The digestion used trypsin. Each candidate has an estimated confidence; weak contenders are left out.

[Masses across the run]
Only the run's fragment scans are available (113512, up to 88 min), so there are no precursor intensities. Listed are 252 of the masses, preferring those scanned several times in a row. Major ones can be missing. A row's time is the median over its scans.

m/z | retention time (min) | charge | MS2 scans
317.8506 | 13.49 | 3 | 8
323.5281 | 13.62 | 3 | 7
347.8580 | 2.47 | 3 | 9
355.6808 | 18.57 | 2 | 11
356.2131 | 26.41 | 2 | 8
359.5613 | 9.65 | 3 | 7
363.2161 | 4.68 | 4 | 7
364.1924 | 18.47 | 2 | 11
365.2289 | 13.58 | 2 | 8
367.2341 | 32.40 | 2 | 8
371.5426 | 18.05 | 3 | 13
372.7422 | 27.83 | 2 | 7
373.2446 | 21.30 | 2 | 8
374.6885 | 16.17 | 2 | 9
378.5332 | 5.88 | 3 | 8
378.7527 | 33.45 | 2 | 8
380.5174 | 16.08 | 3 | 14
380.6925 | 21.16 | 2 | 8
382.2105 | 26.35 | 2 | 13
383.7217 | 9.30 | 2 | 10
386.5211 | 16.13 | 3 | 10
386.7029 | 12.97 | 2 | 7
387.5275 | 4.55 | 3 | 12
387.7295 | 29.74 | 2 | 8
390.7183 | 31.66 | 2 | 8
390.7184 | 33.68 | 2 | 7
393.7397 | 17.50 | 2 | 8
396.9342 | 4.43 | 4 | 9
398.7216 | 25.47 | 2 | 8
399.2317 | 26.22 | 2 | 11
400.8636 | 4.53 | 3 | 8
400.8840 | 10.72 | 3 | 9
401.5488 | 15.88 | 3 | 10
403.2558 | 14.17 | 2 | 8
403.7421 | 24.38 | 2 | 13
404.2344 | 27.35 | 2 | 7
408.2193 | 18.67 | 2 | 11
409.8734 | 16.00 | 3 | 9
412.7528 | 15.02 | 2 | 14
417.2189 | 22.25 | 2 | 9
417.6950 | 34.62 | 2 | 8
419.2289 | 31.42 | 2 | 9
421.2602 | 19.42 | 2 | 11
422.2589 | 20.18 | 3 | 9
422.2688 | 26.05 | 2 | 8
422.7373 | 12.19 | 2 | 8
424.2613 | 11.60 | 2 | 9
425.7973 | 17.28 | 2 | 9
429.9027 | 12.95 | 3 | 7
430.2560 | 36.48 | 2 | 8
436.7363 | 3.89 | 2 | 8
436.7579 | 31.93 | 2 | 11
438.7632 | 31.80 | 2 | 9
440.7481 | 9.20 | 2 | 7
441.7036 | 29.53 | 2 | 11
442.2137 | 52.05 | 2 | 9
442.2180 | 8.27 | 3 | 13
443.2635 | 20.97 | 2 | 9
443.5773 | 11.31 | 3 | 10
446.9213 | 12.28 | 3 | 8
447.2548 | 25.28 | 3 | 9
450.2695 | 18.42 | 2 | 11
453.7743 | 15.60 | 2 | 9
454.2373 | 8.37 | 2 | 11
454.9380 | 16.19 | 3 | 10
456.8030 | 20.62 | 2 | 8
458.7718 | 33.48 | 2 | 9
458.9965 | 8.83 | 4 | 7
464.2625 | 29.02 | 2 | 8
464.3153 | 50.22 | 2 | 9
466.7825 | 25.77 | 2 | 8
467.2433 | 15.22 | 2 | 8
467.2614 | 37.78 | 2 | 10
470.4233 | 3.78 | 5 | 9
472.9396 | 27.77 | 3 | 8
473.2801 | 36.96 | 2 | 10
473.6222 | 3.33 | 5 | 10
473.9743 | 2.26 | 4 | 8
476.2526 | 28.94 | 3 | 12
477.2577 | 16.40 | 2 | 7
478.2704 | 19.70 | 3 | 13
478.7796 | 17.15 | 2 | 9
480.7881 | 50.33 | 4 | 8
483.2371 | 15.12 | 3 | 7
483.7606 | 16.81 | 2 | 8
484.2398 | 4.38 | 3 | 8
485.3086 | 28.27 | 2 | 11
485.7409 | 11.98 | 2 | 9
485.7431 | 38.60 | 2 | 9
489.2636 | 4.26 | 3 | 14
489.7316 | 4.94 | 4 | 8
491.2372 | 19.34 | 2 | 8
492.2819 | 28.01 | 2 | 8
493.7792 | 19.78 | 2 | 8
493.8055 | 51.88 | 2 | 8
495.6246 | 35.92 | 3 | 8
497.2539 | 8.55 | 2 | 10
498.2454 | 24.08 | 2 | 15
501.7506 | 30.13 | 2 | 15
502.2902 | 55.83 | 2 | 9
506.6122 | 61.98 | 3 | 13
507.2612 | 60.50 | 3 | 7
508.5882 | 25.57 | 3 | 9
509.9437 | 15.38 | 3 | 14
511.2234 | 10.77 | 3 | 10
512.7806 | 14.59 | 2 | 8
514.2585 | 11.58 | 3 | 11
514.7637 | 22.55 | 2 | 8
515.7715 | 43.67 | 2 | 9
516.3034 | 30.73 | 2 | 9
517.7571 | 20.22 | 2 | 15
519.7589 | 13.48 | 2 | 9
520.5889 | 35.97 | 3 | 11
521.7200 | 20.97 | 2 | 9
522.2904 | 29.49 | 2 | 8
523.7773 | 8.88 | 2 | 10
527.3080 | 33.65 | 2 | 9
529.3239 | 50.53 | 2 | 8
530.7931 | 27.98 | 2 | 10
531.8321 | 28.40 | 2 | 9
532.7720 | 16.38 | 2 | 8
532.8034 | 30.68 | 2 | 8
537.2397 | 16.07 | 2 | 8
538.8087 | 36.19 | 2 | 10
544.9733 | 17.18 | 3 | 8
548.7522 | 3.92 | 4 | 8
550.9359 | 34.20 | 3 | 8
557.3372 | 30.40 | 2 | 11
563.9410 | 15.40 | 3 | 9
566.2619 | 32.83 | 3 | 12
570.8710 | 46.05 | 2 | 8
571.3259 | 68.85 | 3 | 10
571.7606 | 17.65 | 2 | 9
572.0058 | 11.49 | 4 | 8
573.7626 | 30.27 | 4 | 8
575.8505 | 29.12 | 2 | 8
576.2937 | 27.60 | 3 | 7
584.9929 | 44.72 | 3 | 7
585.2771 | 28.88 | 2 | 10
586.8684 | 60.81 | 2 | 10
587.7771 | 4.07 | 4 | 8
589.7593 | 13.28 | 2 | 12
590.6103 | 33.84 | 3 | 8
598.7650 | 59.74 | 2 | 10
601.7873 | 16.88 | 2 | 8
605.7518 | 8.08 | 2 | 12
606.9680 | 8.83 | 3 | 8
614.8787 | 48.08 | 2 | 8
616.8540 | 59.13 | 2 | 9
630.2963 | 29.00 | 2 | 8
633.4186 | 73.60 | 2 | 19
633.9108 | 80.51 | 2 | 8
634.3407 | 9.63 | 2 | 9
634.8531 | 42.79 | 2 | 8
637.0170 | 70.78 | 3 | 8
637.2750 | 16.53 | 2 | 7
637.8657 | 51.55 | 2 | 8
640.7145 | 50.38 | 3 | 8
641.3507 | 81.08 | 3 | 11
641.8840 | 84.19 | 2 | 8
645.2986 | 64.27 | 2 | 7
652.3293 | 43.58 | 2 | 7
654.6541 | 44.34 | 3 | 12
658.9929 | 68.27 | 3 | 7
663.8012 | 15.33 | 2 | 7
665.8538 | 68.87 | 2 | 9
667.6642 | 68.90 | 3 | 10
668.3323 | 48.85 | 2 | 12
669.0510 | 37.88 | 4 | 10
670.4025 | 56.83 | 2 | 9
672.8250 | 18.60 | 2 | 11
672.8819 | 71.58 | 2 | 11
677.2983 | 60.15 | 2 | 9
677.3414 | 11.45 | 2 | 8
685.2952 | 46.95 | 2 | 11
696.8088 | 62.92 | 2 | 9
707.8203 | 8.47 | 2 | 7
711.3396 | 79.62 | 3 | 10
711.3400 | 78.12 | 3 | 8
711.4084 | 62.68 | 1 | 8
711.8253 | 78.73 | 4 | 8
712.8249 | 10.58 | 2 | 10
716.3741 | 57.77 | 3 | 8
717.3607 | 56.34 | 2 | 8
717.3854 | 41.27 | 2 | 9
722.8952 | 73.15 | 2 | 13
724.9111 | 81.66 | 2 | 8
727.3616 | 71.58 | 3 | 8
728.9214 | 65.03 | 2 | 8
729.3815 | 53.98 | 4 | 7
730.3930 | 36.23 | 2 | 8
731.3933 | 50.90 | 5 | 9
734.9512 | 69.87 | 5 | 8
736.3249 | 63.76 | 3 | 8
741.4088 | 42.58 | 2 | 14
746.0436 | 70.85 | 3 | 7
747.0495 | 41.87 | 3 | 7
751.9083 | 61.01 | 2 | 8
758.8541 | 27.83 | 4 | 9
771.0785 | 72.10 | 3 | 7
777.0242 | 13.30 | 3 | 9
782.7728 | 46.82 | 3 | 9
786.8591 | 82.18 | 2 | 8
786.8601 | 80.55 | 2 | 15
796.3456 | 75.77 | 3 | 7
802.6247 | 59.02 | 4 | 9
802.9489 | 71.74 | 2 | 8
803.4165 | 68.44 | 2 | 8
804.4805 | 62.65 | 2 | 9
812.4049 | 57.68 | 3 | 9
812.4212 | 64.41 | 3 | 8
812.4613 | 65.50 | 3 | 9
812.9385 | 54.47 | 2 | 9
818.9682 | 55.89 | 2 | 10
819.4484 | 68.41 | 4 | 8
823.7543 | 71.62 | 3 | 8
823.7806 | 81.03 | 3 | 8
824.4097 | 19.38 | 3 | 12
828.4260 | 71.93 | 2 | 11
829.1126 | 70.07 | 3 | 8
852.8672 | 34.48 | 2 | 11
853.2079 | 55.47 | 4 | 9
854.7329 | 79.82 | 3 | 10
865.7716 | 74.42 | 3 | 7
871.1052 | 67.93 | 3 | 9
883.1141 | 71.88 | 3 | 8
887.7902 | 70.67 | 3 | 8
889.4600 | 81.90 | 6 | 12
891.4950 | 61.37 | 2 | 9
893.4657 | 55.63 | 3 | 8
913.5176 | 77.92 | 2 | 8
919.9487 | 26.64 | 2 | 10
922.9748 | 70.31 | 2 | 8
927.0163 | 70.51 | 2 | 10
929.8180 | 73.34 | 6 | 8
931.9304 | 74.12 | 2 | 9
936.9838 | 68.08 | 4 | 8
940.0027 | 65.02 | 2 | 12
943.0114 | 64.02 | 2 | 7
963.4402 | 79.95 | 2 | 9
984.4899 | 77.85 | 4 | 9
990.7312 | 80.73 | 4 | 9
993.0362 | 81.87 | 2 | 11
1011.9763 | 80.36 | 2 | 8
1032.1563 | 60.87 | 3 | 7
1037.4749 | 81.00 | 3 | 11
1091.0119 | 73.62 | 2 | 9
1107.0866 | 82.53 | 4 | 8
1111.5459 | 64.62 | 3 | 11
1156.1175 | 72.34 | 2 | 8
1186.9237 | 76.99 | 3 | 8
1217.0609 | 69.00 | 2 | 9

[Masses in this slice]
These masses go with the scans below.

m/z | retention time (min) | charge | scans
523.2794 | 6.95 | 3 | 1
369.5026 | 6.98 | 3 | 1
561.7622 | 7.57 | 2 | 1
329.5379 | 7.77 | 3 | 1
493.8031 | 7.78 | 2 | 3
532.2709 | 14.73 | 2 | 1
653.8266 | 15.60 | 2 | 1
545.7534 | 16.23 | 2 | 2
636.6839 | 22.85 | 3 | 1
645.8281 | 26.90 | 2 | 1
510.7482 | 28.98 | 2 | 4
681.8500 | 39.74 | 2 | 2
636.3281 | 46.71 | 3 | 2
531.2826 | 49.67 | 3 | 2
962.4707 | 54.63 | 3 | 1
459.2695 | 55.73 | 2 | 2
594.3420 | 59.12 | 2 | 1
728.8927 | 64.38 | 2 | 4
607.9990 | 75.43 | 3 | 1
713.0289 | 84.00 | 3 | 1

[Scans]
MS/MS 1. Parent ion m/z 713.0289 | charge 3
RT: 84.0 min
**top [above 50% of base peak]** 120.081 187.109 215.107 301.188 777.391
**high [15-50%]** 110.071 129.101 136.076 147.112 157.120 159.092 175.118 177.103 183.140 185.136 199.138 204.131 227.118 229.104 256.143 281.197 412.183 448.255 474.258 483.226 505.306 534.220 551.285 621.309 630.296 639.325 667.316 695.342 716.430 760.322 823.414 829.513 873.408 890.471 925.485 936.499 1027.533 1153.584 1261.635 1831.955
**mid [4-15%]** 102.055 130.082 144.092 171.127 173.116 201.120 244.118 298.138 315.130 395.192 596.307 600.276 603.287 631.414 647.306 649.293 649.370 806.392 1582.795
Explained peaks: 147.112: y1, 204.131: y2, 301.188: y3, 448.255: y4, 823.414: y7, 936.499: y8, 1582.795: y14, 215.107: b2, 129.101: y1-H2O, 806.392: y7-NH3, 187.109: a2, 298.138: int EPA, 395.192: int PEPA, 534.220: int PASYD, 647.306: int PASYDI, 102.055: Imm-E, 120.081: Imm-F, 136.076: Imm-Y
Leading candidate: DVIPEPASYDILNNFFPGK at M+1 [good, 90%]

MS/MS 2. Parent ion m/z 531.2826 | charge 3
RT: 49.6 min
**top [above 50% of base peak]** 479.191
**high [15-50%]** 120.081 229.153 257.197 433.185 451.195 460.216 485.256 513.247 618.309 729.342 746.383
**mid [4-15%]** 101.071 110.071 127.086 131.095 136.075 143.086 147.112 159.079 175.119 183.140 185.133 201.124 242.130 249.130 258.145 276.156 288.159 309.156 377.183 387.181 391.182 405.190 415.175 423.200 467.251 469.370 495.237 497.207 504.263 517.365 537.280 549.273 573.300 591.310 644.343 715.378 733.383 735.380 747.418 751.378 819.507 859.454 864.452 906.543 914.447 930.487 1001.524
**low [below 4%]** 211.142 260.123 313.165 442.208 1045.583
Explained peaks: 147.112: y1, 276.156: y2, 391.182: y3, 504.263: y4, 618.309: y5, 746.383: y6, 859.454: y7, 930.487: y8, 1001.524: y9, 159.079: b2, 260.123: b3, 591.310: b6, 733.383: b8, 258.145: y2-H2O, 729.342: y6-NH3, 460.216: b5-H2O, 573.300: b6-H2O, 644.343: b7-H2O, 715.378: b8-H2O, 377.183: int GTFA, 101.071: Imm-Q, 120.081: Imm-F
Leading candidate: TGTFAIAALQNIDEK [firm, 99%]

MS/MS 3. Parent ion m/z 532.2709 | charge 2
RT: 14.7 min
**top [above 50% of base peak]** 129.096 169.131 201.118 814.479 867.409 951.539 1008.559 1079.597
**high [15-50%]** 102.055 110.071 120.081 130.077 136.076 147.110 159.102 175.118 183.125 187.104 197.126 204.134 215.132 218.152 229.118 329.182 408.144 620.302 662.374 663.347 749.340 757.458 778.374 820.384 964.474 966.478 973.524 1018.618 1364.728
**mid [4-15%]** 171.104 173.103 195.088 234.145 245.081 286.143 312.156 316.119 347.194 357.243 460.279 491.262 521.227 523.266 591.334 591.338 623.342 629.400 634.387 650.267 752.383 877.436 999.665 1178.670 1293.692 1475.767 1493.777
Explained peaks: 147.110: y1, 218.152: y2, 347.194: y3, 460.279: y4, 623.342: y5, 752.383: y6, 867.409: y7, 966.478: y8, 197.126: b2, 312.156: b3, 329.182: y3-H2O, 169.131: a2, 523.266: prec-H2O++, 521.227: int DEYL, 102.055: Imm-E, 136.076: Imm-Y
Leading candidate: PVDEYLEAK [firm, 99%]

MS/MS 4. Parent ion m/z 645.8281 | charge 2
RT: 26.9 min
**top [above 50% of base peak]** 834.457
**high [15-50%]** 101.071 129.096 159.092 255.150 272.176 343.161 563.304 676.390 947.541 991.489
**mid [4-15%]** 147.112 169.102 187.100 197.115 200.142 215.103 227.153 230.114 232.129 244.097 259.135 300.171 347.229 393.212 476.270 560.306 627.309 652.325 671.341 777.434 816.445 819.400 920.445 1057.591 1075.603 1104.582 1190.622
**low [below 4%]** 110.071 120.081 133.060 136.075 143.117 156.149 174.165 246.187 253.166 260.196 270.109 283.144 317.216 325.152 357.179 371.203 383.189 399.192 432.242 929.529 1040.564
Explained peaks: 147.112: y1, 317.216: y3, 432.242: y4, 560.306: y6, 819.400: y8, 920.445: y9, 991.489: y10, 1104.582: y11, 300.171: b2, 371.203: b3, 671.341: y7-NH3, 272.176: a2, 101.071: Imm-Q, 159.092: Imm-W
Leading candidate: WLATMQGADAVK [firm, 99%]

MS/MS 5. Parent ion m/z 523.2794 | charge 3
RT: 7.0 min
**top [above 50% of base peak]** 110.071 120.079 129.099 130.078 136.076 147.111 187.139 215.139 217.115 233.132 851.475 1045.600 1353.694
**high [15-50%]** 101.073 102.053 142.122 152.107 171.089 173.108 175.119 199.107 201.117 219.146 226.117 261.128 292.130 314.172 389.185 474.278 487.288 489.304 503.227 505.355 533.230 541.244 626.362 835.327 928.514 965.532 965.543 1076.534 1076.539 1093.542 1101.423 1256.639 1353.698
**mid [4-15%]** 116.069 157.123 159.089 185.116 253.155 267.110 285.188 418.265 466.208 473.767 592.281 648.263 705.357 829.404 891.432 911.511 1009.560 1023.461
Explained peaks: 147.111: y1, 418.265: y4, 489.304: y5, 626.362: y6, 851.475: y8, 1256.639: y11, 1353.694: y12, 215.139: b2, 1076.539: y10-NH3, 389.185: int PYQ, 503.227: int PYQN, 592.281: int PQHASA, 101.073: Imm-Q, 110.071: Imm-H, 136.076: Imm-Y
Leading candidate: LTPYQNPQHASAIK [firm, 99%]

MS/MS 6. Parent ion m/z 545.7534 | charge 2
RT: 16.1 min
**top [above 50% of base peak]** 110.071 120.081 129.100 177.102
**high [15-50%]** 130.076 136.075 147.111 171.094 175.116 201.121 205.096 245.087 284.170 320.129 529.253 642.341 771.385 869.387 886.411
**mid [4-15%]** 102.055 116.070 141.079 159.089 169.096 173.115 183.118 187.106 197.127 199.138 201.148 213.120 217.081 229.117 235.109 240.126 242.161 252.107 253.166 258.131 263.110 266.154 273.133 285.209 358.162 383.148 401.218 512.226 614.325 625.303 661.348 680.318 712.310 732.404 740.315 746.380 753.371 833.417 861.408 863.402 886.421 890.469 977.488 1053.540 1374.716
Explained peaks: 147.111: y1, 284.170: y2, 529.253: y4, 642.341: y5, 771.385: y6, 886.411: y7, 205.096: b2, 320.129: b3, 512.226: y4-NH3, 625.303: y5-NH3, 753.371: y6-H2O, 869.387: y7-NH3, 177.102: a2, 252.107: int NH, 358.162: int DEL, 383.148: int MNH, 102.055: Imm-E, 110.071: Imm-H, 120.081: Imm-F
Leading candidate: GFDELMNHK [firm, 99%]

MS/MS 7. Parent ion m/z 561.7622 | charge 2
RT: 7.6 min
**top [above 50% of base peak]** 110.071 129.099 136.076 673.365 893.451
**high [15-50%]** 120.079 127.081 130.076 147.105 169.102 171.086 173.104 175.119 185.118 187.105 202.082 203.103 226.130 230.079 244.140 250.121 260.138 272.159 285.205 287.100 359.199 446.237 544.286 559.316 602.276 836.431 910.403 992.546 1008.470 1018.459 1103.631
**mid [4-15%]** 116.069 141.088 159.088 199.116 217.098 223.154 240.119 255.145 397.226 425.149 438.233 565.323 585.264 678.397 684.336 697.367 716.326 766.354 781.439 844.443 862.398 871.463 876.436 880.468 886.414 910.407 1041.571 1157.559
Explained peaks: 175.119: y1, 359.199: y3, 446.237: y4, 559.316: y5, 673.365: y6, 836.431: y7, 893.451: y8, 1008.470: y9, 230.079: b2, 287.100: b3, 255.145: y2-NH3, 876.436: y8-NH3, 202.082: a2, 136.076: Imm-Y
Leading candidate: NDGYNLSSPR [firm, 99%]

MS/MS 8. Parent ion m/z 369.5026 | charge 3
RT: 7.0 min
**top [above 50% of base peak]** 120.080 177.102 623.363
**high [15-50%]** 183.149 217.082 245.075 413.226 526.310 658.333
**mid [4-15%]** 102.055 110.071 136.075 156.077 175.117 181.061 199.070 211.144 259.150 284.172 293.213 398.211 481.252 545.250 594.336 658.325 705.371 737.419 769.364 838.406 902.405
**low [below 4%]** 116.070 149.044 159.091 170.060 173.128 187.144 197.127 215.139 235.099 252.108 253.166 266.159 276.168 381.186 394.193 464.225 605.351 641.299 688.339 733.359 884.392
Relative to scan 6, the neutral mass is about 15.99 Da heavier. Shared peaks include that scan's y2. Moved by the same mass: scan 6's y4 to 545.250, y5 to 658.333, y7 to 902.405.
Explained peaks: 284.172: y2, 398.211: y3, 545.250: y4, 658.333: y5, 394.193: y6++, 902.405: y7, 266.159: y2-H2O, 381.186: y3-NH3, 481.252: y4-CH4SO, 594.336: y5-CH4SO, 769.364: y6-H2O, 838.406: y7-CH4SO, 884.392: y7-H2O, 177.102: a2, 217.082: int DE-CO, 245.075: int DE, 252.108: int NH, 102.055: Imm-E, 110.071: Imm-H, 120.080: Imm-F
Leading candidate: GFDELM[Oxidation]NHK [firm, 99%]

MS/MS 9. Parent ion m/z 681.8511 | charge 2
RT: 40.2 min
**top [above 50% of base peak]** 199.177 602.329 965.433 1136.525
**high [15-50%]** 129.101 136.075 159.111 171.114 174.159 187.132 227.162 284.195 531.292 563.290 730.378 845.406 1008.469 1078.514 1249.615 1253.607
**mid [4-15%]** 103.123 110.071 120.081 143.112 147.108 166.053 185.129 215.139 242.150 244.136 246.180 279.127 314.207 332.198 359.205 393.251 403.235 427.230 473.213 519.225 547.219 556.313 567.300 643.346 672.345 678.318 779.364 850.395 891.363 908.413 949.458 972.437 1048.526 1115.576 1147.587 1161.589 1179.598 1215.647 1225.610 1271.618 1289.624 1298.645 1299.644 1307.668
Explained peaks: 246.180: y2, 393.251: y3, 556.313: y4, 643.346: y5, 730.378: y6, 845.406: y7, 1008.469: y8, 1136.525: y10, 1249.615: y11, 284.195: b3, 129.101: y1-H2O, 242.150: int LGA, 120.081: Imm-F, 136.075: Imm-Y
Leading candidate: ILGAYDSSYFVK [firm, 99%]

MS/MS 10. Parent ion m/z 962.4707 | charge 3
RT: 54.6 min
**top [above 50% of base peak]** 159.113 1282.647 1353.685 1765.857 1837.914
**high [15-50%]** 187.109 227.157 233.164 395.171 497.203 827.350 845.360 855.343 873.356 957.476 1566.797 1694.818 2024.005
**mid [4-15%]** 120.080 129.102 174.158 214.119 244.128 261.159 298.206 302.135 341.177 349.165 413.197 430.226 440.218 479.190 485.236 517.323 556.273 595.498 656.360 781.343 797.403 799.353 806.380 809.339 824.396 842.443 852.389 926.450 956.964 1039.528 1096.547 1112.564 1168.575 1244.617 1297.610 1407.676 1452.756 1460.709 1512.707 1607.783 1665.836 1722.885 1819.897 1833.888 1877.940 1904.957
Explained peaks: 656.360: y5, 842.443: y7, 957.476: y8, 1282.647: y11, 1353.685: y12, 1452.756: y13, 1566.797: y14, 1722.885: y16, 1837.914: y17, 2024.005: y19, 129.102: y1-H2O, 1039.528: y9-NH3, 1168.575: y10-NH3, 1819.897: y17-H2O, 845.360: b7-NH3, 1765.857: b17-CH4SO, 302.135: int SVD
Leading candidate: N[Deamidated]RSM[Oxidation]KPMSVDGVNVAPEVDSVLQHMK [tentative, 40%]; else NRSM[Oxidation]KPMSVDGVNVAPEVDSVLQHMK at M+1 [speculative, 25%]; else NRSMKPM[Oxidation]SVDGVNVAPEVDSVLQHMK at M+1 [speculative, 20%]

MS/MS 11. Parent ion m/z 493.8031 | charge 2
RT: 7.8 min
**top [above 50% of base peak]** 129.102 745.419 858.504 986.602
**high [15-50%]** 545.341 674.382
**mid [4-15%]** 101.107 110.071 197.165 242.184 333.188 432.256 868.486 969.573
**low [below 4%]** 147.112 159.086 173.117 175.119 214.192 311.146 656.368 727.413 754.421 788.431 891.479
Explained peaks: 175.119: y1, 333.188: y3, 432.256: y4, 545.341: y5, 674.382: y6, 745.419: y7, 858.504: y8, 242.184: b2, 656.368: y6-H2O, 727.413: y7-H2O, 101.107: a1, 214.192: a2, 986.602: prec
Leading candidate: KLAELVGTR [firm, 99%]

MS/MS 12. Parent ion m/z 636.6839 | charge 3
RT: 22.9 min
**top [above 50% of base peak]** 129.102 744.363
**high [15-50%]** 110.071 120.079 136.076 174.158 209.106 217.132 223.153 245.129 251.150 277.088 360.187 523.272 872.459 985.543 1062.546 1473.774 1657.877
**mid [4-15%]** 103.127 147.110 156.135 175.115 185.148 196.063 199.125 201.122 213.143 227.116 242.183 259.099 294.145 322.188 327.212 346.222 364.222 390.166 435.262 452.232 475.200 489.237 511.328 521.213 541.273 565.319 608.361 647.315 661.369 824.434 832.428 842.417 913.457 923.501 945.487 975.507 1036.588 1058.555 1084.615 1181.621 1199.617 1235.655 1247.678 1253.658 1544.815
Explained peaks: 647.315: y6, 744.363: y7, 872.459: y8, 985.543: y9, 1084.615: y10, 1247.678: y11, 1473.774: y13, 1544.815: y14, 1657.877: y15, 251.150: b2, 661.369: b6, 824.434: b7, 923.501: b8, 1036.588: b9, 346.222: b3-H2O, 322.188: b6-H2O++, 223.153: a2, 390.166: int PEY, 489.237: int PEYV, 110.071: Imm-H, 136.076: Imm-Y
Leading candidate: HIIAPEYVLKPNVGSDR [firm, 99%]

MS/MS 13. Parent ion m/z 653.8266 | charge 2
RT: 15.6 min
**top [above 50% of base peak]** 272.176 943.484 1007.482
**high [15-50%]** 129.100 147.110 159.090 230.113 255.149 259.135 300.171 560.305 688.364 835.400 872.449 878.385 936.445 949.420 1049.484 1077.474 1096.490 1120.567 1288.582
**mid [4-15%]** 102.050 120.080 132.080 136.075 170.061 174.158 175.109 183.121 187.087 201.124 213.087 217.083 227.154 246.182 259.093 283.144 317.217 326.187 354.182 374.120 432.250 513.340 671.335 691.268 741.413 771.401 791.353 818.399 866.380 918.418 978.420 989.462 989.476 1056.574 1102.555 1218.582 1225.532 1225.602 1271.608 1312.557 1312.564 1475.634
Compared with scan 4, this peptide measures about 16.00 Da heavier. Recurring here: scan 4's b2, y3, y4 and y6. Shifted by that mass: that scan's y8 to 835.400, y9 to 936.445, y10 to 1007.482, y11 to 1120.567.
Explained peaks: 246.182: y2, 317.217: y3, 432.250: y4, 560.305: y6, 688.364: y7, 835.400: y8, 936.445: y9, 1007.482: y10, 1120.567: y11, 300.171: b2, 671.335: y7-NH3, 771.401: y8-CH4SO, 872.449: y9-CH4SO, 943.484: y10-CH4SO, 989.476: y10-H2O, 1056.574: y11-CH4SO, 1102.555: y11-H2O, 272.176: a2, 159.090: Imm-W
Leading candidate: WLATM[Oxidation]QGADAVK [firm, 99%]

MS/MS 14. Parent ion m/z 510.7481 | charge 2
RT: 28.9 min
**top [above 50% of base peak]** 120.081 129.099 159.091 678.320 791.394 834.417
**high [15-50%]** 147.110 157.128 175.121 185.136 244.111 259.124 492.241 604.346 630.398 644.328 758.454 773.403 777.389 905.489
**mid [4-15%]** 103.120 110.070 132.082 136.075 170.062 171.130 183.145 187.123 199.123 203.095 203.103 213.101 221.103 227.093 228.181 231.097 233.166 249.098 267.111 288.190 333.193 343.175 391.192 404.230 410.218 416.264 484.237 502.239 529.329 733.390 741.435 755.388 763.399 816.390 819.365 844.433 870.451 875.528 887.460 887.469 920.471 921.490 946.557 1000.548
Explained peaks: 175.121: y1, 391.192: y3, 492.241: y4, 678.320: y5, 777.389: y6, 834.417: y7, 244.111: b2, 343.175: b3, 816.390: y7-H2O, 502.239: prec-NH3++, 159.091: Imm-W
Leading candidate: WGVWTSER [firm, 99%]

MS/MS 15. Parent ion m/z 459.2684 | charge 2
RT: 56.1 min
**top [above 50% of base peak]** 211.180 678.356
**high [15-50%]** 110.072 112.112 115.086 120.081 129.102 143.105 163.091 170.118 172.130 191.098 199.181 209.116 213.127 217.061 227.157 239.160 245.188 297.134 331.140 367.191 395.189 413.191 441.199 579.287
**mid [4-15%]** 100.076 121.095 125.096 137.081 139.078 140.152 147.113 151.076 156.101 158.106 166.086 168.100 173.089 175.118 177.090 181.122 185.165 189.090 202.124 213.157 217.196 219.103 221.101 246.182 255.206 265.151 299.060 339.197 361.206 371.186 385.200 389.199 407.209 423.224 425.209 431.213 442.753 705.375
Explained peaks: none
Leading candidate: unknown

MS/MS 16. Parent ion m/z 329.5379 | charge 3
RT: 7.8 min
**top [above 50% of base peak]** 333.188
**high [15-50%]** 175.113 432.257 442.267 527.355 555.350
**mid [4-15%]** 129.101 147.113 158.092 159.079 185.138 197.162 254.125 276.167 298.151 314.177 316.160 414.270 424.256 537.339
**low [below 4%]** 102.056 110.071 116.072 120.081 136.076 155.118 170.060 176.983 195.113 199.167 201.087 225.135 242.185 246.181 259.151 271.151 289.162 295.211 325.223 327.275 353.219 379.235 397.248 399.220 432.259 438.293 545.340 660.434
The same neutral mass as scan 11, in a different charge state and at about the same time. The peaks in common include that scan's b2, y3, y4 and y5.
Explained peaks: 276.167: y2, 333.188: y3, 432.257: y4, 545.340: y5, 242.185: b2, 442.267: b4, 555.350: b5, 158.092: y1-NH3, 316.160: y3-NH3, 295.211: b3-H2O, 424.256: b4-H2O, 537.339: b5-H2O, 414.270: a4, 527.355: a5, 201.087: int AE, 102.056: Imm-E
Leading candidate: KLAELVGTR [firm, 99%]

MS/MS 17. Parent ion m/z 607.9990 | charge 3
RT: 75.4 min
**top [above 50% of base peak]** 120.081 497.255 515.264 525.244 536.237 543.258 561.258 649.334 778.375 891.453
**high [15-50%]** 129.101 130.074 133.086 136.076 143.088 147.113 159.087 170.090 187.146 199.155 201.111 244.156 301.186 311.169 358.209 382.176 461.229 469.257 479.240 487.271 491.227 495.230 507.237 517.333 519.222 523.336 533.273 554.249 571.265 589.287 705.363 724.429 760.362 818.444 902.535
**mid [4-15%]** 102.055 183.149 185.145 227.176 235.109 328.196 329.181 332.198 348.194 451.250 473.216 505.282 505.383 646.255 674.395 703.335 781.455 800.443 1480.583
Explained peaks: 147.113: y1, 301.186: y3, 358.209: y4, 505.282: y5, 649.334: y7, 778.375: y8, 891.453: y9, 495.230: b4, 705.363: b6, 818.444: b7, 129.101: y1-H2O, 760.362: y8-H2O, 800.443: b7-H2O, 102.055: Imm-E, 120.081: Imm-F
Leading candidate: FVM[Oxidation]TPILILEGSFGGPK [firm, 99%]

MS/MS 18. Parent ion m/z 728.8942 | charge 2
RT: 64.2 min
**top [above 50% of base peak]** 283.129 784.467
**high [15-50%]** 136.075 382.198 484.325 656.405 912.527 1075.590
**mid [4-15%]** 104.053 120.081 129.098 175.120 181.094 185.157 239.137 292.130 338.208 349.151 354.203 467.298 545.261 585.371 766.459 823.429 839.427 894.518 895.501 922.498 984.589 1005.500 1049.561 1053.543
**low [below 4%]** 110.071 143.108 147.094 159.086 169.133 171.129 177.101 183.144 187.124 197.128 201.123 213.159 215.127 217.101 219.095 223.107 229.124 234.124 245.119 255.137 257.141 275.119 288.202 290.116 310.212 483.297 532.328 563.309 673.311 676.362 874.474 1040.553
Explained peaks: none
Leading candidate: no peptide assigned

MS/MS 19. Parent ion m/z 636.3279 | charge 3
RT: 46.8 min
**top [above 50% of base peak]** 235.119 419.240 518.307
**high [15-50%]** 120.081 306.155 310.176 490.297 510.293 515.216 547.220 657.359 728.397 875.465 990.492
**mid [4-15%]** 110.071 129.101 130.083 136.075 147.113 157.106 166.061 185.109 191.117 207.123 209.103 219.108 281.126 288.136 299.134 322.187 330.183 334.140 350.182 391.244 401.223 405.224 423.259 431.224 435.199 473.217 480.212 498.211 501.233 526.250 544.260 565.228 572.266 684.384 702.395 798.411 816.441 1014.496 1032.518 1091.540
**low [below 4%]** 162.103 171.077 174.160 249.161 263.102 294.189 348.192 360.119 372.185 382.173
Explained peaks: 147.113: y1, 310.176: y2, 423.259: y3, 510.293: y4, 657.359: y5, 728.397: y6, 875.465: y7, 990.492: y8, 1091.540: y9, 235.119: b2, 306.155: b3, 419.240: b4, 518.307: b5, 702.395: b7, 816.441: b8, 1032.518: b10, 129.101: y1-H2O, 684.384: b7-H2O, 1014.496: b10-H2O, 207.123: a2, 391.244: a4, 209.103: int HA, 263.102: int DF, 281.126: int PSN-H2O, 299.134: int PSN, 322.187: int HAI, 330.183: int FSL-H2O, 334.140: int DFA, 348.192: int FSL, 110.071: Imm-H, 120.081: Imm-F, 136.075: Imm-Y
Leading candidate: PHAIVPSNTDFAFSLYK [firm, 99%]

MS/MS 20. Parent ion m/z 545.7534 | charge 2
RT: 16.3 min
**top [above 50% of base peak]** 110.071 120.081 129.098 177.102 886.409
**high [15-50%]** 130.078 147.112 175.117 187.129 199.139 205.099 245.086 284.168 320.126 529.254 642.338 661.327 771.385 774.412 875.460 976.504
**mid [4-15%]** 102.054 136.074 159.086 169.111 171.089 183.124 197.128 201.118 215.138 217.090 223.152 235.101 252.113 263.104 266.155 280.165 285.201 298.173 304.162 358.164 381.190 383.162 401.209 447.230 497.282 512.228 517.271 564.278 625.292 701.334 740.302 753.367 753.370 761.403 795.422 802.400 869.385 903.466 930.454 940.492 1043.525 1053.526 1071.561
The same precursor as scan 6 and at about the same time. The peaks in common include scan 6's b2, b3, y1, y2, y4, y5, y6 and y7.
Explained peaks: 147.112: y1, 284.168: y2, 529.254: y4, 642.338: y5, 771.385: y6, 886.409: y7, 205.099: b2, 320.126: b3, 381.190: y3-NH3, 512.228: y4-NH3, 753.370: y6-H2O, 869.385: y7-NH3, 177.102: a2, 263.104: int FD, 358.164: int DEL, 102.054: Imm-E, 110.071: Imm-H, 120.081: Imm-F
Leading candidate: GFDELMNHK [firm, 99%]

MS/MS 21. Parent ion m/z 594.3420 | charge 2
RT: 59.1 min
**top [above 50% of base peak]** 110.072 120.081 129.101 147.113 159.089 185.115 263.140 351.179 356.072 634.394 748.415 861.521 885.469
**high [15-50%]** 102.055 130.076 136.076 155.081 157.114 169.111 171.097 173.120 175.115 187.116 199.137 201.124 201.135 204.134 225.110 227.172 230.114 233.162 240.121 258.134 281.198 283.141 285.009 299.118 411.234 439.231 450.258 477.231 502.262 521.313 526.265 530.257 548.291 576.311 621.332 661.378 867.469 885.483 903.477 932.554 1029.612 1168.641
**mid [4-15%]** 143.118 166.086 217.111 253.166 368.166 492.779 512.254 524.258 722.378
Explained peaks: 147.113: y1, 204.134: y2, 521.313: y5, 634.394: y6, 861.521: y8, 932.554: y9, 1029.612: y10, 129.101: y1-H2O, 283.141: int PAN, 120.081: Imm-F
Leading candidate: TGPANLLAVFGK [firm, 99%]

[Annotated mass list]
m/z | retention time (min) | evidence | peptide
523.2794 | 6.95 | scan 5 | LTPYQNPQHASAIK
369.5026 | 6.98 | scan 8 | GFDELM[Oxidation]NHK
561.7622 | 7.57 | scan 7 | NDGYNLSSPR
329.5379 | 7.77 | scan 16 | KLAELVGTR
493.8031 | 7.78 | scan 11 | KLAELVGTR
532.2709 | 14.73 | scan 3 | PVDEYLEAK
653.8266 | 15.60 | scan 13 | WLATM[Oxidation]QGADAVK
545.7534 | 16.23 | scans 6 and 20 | GFDELMNHK
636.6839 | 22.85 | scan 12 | HIIAPEYVLKPNVGSDR
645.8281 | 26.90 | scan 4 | WLATMQGADAVK
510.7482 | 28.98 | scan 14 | WGVWTSER
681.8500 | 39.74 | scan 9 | ILGAYDSSYFVK
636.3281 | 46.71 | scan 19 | PHAIVPSNTDFAFSLYK
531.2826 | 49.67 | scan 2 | TGTFAIAALQNIDEK
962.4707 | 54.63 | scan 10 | N[Deamidated]RSM[Oxidation]KPMSVDGVNVAPEVDSVLQHMK (modification uncertain)
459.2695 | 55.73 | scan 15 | unlabelled
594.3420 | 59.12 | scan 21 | TGPANLLAVFGK
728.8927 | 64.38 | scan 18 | unlabelled
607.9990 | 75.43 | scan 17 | FVM[Oxidation]TPILILEGSFGGPK
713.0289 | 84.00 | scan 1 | DVIPEPASYDILNNFFPGK at M+1